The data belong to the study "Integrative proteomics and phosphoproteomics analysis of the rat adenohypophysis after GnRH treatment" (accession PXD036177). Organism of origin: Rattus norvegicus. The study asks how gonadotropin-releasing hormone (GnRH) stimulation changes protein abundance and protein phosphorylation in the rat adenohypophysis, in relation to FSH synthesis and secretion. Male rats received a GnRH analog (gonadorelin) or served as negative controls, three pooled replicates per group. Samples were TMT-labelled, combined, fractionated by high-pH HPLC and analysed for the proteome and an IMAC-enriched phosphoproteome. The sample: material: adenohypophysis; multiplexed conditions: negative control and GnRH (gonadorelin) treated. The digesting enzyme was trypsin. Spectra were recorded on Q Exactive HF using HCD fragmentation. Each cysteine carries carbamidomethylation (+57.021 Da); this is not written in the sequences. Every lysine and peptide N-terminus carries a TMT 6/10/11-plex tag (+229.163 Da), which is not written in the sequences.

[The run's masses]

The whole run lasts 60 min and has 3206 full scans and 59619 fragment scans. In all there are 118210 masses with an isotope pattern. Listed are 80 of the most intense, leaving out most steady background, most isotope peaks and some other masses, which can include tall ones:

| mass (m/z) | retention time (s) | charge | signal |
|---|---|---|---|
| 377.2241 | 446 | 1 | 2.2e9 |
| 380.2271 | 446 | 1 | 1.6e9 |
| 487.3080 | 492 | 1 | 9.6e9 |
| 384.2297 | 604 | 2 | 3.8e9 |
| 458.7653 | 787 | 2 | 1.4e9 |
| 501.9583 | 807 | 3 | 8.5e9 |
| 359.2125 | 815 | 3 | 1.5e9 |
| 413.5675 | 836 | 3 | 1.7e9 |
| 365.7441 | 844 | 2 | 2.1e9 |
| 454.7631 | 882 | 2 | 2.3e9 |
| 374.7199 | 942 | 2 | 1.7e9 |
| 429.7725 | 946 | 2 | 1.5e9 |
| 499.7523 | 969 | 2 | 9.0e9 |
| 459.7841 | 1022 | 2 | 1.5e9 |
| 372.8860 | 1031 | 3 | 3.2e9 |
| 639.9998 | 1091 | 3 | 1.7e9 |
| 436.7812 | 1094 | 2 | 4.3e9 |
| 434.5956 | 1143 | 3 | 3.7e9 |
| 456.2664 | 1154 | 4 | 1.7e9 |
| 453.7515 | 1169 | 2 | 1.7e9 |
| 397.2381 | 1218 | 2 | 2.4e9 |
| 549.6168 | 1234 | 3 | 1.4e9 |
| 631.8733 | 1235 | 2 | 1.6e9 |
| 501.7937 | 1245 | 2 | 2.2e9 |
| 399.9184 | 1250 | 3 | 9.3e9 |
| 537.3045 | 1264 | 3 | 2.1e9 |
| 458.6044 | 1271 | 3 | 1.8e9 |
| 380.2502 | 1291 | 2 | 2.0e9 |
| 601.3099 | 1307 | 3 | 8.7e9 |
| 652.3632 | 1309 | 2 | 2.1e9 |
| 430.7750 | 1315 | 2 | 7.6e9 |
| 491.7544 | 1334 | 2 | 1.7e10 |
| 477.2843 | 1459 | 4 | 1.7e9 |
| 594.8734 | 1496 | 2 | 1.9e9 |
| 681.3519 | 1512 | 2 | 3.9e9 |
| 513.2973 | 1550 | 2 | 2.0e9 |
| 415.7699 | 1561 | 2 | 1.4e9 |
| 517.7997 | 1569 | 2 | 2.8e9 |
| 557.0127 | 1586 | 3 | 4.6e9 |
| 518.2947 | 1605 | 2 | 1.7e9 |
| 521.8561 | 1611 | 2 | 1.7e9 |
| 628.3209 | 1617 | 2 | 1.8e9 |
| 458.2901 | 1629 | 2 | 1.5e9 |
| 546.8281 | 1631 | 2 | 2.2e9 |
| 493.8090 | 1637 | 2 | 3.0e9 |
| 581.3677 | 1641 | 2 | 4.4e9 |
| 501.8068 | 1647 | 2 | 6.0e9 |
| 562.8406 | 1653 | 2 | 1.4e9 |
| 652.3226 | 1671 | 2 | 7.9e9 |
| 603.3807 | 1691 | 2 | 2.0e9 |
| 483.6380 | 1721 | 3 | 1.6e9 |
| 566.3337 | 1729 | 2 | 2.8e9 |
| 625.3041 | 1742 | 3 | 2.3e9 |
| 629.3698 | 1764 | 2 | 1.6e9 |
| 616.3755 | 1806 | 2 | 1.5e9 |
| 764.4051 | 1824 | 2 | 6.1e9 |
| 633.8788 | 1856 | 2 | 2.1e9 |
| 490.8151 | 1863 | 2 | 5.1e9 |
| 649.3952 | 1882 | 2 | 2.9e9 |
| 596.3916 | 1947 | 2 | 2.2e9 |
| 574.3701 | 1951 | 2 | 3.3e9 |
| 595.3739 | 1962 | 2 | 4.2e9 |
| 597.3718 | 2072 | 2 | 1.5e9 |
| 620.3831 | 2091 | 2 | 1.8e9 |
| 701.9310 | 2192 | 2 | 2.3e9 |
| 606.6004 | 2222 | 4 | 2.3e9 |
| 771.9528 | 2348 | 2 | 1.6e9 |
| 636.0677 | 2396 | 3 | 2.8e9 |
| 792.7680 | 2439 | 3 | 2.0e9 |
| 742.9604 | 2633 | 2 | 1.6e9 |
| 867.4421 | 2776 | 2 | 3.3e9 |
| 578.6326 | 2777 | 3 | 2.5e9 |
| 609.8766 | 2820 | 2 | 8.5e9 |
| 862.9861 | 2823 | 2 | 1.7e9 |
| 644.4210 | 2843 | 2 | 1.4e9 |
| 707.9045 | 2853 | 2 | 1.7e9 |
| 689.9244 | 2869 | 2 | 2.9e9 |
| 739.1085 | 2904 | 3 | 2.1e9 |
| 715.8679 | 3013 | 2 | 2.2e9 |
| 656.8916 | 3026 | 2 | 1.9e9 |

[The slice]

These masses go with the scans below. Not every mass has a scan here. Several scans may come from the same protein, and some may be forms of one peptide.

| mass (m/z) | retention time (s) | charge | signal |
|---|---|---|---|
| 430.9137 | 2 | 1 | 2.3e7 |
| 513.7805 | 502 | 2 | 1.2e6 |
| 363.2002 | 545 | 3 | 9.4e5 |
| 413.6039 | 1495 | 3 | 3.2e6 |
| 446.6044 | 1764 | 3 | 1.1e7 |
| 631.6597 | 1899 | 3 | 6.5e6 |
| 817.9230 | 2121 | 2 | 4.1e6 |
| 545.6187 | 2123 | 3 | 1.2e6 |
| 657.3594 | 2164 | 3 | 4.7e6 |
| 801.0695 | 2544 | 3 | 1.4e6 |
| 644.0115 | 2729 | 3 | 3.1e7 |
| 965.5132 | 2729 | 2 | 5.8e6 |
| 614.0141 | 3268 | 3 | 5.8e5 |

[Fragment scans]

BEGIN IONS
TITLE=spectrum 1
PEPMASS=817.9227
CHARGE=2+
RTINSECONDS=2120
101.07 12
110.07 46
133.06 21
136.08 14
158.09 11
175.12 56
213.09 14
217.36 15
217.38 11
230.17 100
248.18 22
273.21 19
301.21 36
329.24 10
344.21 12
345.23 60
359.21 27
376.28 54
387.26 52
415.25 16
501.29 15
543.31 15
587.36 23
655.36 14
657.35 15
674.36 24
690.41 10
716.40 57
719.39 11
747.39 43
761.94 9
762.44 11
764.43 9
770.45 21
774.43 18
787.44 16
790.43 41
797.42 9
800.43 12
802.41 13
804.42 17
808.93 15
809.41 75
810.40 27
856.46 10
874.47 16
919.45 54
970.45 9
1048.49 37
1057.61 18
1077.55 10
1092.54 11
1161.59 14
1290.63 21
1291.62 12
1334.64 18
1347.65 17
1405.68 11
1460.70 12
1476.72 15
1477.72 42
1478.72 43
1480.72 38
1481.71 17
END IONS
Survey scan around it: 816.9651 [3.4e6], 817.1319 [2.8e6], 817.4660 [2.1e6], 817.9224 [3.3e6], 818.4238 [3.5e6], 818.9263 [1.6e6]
Match: ANQNFDEIEGIR (99%)
Source protein: Kinase D-interacting substrate of 220 kDa (Kidins220, Q9EQG6)
Ions assigned: 230.17 is cleaved tag, 809.41 is prec-NH3(2+), 345.23 is y3, 716.40 is y6, 175.12 is y1, 919.45 is b6, 387.26 is a2, 1048.49 is b7, 301.21 is b1, 587.36 is y5, 273.21 is a1, 1334.64 is y11, 804.42 is b5, 1347.65 is b10, 415.25 is b2, 543.31 is b3, 1161.59 is b8, 101.07 is imm(Q), 158.09 is y1-NH3, 1092.54 is y9

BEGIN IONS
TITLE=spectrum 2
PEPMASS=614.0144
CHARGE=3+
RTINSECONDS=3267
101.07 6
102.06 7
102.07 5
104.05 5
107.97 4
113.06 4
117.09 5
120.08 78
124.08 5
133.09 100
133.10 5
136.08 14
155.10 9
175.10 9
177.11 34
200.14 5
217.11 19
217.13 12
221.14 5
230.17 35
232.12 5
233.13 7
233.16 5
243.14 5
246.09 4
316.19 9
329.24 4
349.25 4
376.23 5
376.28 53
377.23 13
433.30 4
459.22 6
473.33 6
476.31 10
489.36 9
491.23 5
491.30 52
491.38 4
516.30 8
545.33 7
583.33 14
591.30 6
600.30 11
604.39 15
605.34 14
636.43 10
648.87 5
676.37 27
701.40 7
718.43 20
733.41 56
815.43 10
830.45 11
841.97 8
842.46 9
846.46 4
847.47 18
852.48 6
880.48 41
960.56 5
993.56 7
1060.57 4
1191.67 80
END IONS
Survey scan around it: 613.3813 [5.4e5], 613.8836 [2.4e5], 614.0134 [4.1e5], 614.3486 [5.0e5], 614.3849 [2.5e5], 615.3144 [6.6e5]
Match: VFEQFLENLDK (99%)
Source protein: DNA primase (Prim1, A0A8I6AML7)
Ions assigned: 120.08 is imm(F), 733.41 is b4, 376.28 is y1, 491.30 is y2, 880.48 is b5, 230.17 is cleaved tag, 718.43 is y4, 847.47 is y5, 604.39 is y3, 605.34 is b3, 830.45 is y5-NH3, 476.31 is b2, 993.56 is b6, 701.40 is y4-NH3, 102.06 is imm(E), 101.07 is imm(Q), 852.48 is a5, 960.56 is y6, 329.24 is b1

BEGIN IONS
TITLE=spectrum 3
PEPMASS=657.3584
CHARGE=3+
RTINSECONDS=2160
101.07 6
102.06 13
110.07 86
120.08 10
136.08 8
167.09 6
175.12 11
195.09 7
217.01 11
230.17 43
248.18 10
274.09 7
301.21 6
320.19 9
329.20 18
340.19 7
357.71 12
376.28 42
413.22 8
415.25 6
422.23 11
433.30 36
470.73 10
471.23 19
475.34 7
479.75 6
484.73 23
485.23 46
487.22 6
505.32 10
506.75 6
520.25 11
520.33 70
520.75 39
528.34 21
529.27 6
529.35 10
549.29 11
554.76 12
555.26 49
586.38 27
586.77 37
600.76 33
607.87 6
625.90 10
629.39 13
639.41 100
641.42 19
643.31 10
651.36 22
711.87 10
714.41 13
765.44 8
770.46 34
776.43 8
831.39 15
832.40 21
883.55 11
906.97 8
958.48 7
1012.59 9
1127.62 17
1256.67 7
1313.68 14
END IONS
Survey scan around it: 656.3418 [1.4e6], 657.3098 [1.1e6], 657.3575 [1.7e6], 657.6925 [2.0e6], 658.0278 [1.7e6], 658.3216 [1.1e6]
Match: ANLIELEDEGHSGK (99%)
Source protein: Kinase D-interacting substrate of 220 kDa (Kidins220, Q9EQG6)
Ions assigned: 110.07 is imm(H), 520.33 is y3, 230.17 is cleaved tag, 376.28 is y1, 433.30 is y2, 770.46 is b5, 651.36 is prec-H2O(3+), 528.34 is b3, 641.42 is b4, 471.23 is y7-NH3(2+), 329.20 is y4(2+), 1127.62 is b8, 1313.68 is b10, 102.06 is imm(E), 714.41 is y5, 357.71 is y5(2+), 883.55 is b6, 422.23 is y6(2+), 470.73 is y7-H2O(2+), 320.19 is y4-H2O(2+), 1012.59 is b7, 413.22 is y6-H2O(2+), 195.09 is int(GH), 958.48 is y7, 1256.67 is b9, 167.09 is int(GH-CO), 415.25 is b2, 479.75 is y7(2+), 301.21 is b1

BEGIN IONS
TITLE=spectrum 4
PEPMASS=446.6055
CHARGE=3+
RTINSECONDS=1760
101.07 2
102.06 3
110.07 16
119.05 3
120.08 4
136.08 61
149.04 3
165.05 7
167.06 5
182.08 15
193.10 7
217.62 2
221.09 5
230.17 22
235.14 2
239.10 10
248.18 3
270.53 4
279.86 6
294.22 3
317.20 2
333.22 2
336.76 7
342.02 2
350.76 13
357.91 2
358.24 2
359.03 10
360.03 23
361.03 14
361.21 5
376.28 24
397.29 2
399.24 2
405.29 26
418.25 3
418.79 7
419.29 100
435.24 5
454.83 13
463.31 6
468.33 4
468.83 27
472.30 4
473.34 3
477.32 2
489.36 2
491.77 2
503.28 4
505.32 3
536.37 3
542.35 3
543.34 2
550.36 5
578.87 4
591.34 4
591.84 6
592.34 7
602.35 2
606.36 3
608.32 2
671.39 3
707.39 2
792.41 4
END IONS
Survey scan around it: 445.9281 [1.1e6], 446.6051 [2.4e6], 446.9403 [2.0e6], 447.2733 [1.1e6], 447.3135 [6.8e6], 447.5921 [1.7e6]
Match: KIHVYGY (99%)
Source protein: 14 kDa phosphohistidine phosphatase (Phpt1, A6JT83)
Ions assigned: 419.29 is b3(2+), 136.08 is imm(Y), 468.83 is b4(2+), 230.17 is cleaved tag, 110.07 is imm(H), 182.08 is y1, 350.76 is b2(2+), 239.10 is y2, 550.36 is b5(2+), 221.09 is y2-H2O, 578.87 is b6(2+), 294.22 is b1(2+)

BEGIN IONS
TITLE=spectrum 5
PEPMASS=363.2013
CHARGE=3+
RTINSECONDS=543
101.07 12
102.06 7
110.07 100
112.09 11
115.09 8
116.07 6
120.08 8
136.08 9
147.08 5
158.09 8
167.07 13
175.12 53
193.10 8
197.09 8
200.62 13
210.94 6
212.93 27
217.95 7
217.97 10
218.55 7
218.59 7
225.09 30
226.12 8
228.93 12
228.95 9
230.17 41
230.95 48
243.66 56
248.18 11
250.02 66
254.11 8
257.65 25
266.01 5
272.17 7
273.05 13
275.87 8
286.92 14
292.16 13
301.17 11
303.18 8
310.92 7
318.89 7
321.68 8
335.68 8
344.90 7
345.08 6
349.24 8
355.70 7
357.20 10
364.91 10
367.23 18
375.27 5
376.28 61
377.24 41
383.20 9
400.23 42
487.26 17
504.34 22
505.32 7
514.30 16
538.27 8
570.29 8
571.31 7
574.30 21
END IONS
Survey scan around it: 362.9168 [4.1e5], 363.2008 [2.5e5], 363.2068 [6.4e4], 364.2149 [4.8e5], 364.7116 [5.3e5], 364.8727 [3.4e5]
Match: FHSSPQR (99%)
Source protein: DNA primase (Prim1, A0A8I6AML7)
Ions assigned: 110.07 is imm(H), 175.12 is y1, 400.23 is y3, 377.24 is b1, 230.17 is cleaved tag, 257.65 is b2(2+), 574.30 is y5, 487.26 is y4, 514.30 is b2, 292.16 is b3-H2O(2+), 200.62 is y3(2+), 101.07 is imm(Q), 112.09 is imm(R-NH3), 301.17 is b3(2+), 357.20 is prec-H2O(3+), 383.20 is y3-NH3, 158.09 is y1-NH3, 349.24 is a1, 120.08 is imm(F), 303.18 is y2, 335.68 is b4-H2O(2+)

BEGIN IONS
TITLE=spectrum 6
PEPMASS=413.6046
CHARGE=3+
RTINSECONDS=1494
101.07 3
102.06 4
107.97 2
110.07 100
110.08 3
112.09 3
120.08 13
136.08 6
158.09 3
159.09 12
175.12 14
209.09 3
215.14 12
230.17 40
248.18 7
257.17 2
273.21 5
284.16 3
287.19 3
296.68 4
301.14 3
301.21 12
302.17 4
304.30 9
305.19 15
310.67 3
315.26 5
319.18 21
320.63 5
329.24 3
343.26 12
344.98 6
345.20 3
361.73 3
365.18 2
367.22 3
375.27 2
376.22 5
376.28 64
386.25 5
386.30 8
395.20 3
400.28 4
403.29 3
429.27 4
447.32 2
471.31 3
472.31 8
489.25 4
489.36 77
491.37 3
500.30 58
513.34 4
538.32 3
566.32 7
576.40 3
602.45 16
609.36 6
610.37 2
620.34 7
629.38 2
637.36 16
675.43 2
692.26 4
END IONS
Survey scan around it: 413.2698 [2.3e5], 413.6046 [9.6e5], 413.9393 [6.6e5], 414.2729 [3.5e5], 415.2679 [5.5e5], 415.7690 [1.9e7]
Match: GVNHLLK (85%) or GVNHILK (10%)
Source protein: DNA primase (Prim1, A0A8I6AML7)
Ions assigned under the best match: 110.07 is imm(H), 489.36 is y2, 376.28 is y1, 500.30 is b3, 230.17 is cleaved tag, 319.18 is b4(2+), 637.36 is b4, 602.45 is y3, 472.31 is a3, 620.34 is b4-NH3, 287.19 is b1, 310.67 is b4-NH3(2+)

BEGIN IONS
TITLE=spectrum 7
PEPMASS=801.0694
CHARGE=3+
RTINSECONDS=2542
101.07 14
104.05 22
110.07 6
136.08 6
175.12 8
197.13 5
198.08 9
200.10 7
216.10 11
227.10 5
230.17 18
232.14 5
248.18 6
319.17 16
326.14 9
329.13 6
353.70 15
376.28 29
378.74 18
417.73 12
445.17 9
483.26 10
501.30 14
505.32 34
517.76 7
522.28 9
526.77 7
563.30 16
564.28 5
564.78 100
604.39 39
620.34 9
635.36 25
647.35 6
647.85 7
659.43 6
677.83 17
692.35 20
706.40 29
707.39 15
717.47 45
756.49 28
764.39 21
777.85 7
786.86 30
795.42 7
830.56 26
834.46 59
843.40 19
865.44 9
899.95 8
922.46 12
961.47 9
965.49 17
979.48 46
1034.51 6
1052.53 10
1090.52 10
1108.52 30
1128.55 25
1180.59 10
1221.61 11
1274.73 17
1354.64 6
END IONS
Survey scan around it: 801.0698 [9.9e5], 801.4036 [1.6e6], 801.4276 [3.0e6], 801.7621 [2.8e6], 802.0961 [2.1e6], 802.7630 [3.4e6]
Match: EYIAQMSQLEGGTGSSTISGR (99%)
Source protein: Kinase D-interacting substrate of 220 kDa (Kidins220, Q9EQG6)
Ions assigned: 834.46 is b5, 979.48 is y11, 1108.52 is y12, 706.40 is b4, 635.36 is b3, 104.05 is imm(M), 764.39 is y8, 230.17 is cleaved tag, 965.49 is b6, 319.17 is y3, 101.07 is imm(Q), 922.46 is y10, 216.10 is int(GGT), 1221.61 is y13, 1052.53 is b7, 1180.59 is b8, 1090.52 is y12-H2O, 865.44 is y9, 961.47 is y11-H2O, 620.34 is y6, 522.28 is b2, 175.12 is y1, 136.08 is imm(Y), 1034.51 is b7-H2O, 232.14 is y2

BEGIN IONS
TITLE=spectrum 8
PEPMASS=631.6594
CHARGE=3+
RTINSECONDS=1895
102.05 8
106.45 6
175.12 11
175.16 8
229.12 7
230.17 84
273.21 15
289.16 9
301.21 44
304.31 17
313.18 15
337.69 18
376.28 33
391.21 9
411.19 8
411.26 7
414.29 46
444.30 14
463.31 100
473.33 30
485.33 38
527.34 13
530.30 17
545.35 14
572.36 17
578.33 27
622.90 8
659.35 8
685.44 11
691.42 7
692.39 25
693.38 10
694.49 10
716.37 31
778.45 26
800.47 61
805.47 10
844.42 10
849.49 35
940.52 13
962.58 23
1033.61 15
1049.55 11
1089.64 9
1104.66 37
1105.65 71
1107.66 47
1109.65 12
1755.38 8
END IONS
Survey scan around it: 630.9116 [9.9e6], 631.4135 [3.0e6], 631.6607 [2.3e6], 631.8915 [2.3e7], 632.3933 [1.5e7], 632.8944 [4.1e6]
Match: TITM[+15.9949]LDEQGEQLNR (99%)
Source protein: Synaptosomal-associated protein 23 (Snap23, O70377)
Ions assigned: 230.17 is cleaved tag, 716.37 is y6, 692.39 is b4, 530.30 is y4, 545.35 is b3, 444.30 is b2, 527.34 is b3-H2O, 175.12 is y1, 1049.55 is b7, 844.42 is y7, 805.47 is b5, 289.16 is y2, 102.05 is imm(E), 659.35 is y5

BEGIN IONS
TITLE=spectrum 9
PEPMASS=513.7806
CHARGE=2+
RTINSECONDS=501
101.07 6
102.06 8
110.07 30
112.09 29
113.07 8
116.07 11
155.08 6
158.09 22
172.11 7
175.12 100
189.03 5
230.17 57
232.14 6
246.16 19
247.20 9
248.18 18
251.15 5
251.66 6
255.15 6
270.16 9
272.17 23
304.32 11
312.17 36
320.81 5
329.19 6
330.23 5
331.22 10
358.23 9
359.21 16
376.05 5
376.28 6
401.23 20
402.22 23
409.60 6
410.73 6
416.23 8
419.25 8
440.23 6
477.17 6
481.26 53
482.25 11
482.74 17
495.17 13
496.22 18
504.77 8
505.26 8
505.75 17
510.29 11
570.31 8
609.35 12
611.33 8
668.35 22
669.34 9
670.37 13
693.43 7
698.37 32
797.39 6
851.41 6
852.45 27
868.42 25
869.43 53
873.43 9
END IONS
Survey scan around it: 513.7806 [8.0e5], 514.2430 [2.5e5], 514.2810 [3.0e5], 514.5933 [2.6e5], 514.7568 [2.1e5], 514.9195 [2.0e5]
Match: EGPGQPGR (99%)
Source protein: PHD and RING finger domain-containing protein 1 (Phrf1, Q63625)
Ions assigned: 175.12 is y1, 230.17 is cleaved tag, 312.17 is y3-NH3, 698.37 is b5, 112.09 is imm(R-NH3), 852.45 is b7, 158.09 is y1-NH3, 668.35 is y7, 359.21 is b1, 331.22 is a1, 416.23 is b2, 611.33 is y6, 504.77 is prec-H2O(2+), 102.06 is imm(E), 570.31 is b4, 505.26 is prec-NH3(2+), 329.19 is y3, 232.14 is y2, 440.23 is y4-NH3, 101.07 is imm(Q)

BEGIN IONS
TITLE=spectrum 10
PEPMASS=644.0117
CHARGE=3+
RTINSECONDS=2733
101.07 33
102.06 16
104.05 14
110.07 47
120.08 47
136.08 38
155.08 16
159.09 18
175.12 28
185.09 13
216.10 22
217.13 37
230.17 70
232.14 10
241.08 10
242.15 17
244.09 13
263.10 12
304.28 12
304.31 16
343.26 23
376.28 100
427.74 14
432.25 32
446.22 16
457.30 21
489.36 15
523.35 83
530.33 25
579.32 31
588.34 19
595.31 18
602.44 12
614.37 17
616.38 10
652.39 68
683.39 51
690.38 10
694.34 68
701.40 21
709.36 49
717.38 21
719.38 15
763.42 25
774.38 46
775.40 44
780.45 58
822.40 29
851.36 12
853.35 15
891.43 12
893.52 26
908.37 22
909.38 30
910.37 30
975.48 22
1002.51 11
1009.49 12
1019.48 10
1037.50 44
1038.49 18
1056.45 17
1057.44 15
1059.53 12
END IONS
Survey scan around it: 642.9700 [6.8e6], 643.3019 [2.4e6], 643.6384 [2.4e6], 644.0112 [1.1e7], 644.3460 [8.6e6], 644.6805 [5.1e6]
Match: AMFDQSQIQEFK (99%)
Source protein: Myosin regulatory light chain RLC-A (Rlc-a, P13832) (or a close relative)
Ions assigned: 376.28 is y1, 523.35 is y2, 230.17 is cleaved tag, 652.39 is y3, 694.34 is b4, 780.45 is y4, 120.08 is imm(F), 1037.50 is b7, 101.07 is imm(Q), 432.25 is b2, 579.32 is b3, 822.40 is b5, 893.52 is y5, 763.42 is y4-NH3, 102.06 is imm(E), 104.05 is imm(M), 891.43 is b6-H2O, 1019.48 is b7-H2O

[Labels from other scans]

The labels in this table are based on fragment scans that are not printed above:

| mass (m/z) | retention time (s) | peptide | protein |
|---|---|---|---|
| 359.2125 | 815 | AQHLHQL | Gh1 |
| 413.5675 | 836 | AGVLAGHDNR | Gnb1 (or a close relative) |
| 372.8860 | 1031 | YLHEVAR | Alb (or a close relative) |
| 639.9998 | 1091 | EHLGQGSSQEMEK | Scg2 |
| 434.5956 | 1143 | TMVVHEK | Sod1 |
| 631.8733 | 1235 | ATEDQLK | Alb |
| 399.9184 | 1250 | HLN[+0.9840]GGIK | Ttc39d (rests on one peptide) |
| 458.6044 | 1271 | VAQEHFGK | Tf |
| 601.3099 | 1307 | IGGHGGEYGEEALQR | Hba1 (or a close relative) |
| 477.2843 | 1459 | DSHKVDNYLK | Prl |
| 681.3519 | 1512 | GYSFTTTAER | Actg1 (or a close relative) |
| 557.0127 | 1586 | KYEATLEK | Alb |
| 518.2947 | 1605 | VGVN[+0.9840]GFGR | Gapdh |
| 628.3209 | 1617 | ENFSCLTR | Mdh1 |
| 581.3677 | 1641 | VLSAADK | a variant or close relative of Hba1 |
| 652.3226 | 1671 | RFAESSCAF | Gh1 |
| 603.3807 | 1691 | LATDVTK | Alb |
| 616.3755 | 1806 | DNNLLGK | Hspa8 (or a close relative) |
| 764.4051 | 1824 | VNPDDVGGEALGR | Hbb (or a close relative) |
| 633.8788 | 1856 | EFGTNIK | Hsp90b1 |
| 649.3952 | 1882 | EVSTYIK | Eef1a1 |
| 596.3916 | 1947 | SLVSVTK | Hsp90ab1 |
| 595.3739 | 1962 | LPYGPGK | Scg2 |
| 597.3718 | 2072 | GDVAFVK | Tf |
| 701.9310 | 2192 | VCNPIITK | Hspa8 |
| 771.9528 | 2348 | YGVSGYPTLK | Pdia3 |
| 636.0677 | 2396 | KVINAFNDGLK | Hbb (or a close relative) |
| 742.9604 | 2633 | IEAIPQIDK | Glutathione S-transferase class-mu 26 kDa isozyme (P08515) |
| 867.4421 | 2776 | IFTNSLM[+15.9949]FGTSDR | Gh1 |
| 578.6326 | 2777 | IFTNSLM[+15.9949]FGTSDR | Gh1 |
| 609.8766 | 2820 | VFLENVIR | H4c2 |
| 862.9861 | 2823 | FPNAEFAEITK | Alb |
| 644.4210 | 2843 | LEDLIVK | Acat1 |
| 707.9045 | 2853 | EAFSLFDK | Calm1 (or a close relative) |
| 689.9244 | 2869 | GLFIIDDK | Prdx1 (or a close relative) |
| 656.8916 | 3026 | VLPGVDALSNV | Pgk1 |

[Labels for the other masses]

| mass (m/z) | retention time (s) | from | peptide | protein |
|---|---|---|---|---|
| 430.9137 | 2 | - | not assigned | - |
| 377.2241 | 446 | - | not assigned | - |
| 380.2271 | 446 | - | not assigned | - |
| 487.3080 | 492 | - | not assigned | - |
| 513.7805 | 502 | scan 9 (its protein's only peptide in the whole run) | EGPGQPGR | Phrf1 (rests on one peptide) |
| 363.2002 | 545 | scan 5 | FHSSPQR | Prim1 |
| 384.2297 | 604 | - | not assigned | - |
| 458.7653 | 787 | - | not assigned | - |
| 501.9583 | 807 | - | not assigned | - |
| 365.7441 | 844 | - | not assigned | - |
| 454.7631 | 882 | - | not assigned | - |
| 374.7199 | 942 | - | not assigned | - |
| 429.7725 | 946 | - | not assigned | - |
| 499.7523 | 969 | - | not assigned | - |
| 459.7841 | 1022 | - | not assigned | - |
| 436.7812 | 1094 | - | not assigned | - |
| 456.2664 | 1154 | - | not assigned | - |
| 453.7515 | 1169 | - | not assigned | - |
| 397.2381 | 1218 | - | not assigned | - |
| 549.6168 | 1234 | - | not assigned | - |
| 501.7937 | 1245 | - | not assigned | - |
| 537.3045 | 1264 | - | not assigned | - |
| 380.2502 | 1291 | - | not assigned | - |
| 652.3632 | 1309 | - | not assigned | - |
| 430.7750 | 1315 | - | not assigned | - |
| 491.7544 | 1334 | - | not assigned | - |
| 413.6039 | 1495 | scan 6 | GVNHLLK | Prim1 |
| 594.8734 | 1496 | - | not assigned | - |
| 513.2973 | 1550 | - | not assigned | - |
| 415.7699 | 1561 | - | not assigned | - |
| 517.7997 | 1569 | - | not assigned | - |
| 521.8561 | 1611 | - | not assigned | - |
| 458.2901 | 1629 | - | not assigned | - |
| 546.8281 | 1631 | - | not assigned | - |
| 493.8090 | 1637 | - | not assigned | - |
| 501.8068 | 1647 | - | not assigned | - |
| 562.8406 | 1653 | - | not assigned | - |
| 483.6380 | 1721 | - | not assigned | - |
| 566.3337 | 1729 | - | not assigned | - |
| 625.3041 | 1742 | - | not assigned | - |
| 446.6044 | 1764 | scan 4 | KIHVYGY | Phpt1 |
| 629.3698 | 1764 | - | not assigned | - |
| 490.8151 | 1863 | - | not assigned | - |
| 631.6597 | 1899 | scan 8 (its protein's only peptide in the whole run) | TITM[+15.9949]LDEQGEQLNR | Snap23 (rests on one peptide) |
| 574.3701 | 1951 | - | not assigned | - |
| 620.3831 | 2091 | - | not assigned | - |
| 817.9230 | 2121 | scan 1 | ANQNFDEIEGIR | Kidins220 |
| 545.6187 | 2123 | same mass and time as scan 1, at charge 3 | ANQNFDEIEGIR | Kidins220 |
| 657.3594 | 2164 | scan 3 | ANLIELEDEGHSGK | Kidins220 |
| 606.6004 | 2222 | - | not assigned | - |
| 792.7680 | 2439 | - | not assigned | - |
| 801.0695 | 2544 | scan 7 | EYIAQMSQLEGGTGSSTISGR | Kidins220 |
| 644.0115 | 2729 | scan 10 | AMFDQSQIQEFK | Rlc-a (or a close relative) |
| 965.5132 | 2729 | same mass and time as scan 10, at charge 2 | AMFDQSQIQEFK | Rlc-a (or a close relative) |
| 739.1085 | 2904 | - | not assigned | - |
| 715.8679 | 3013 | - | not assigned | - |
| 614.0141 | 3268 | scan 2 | VFEQFLENLDK | Prim1 |

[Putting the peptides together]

- Scans 1, 3 and 7: 3 peptides of Kinase D-interacting substrate of 220 kDa (Kidins220, Q9EQG6). These scans cover residues 1381-1401, 1604-1617 and 1687-1698 of its 1762 residues.
- Scans 2, 5 and 6: 3 peptides of DNA primase (Prim1, A0A8I6AML7). These scans cover residues 318-324, 367-373 and 447-457 of its 473 residues.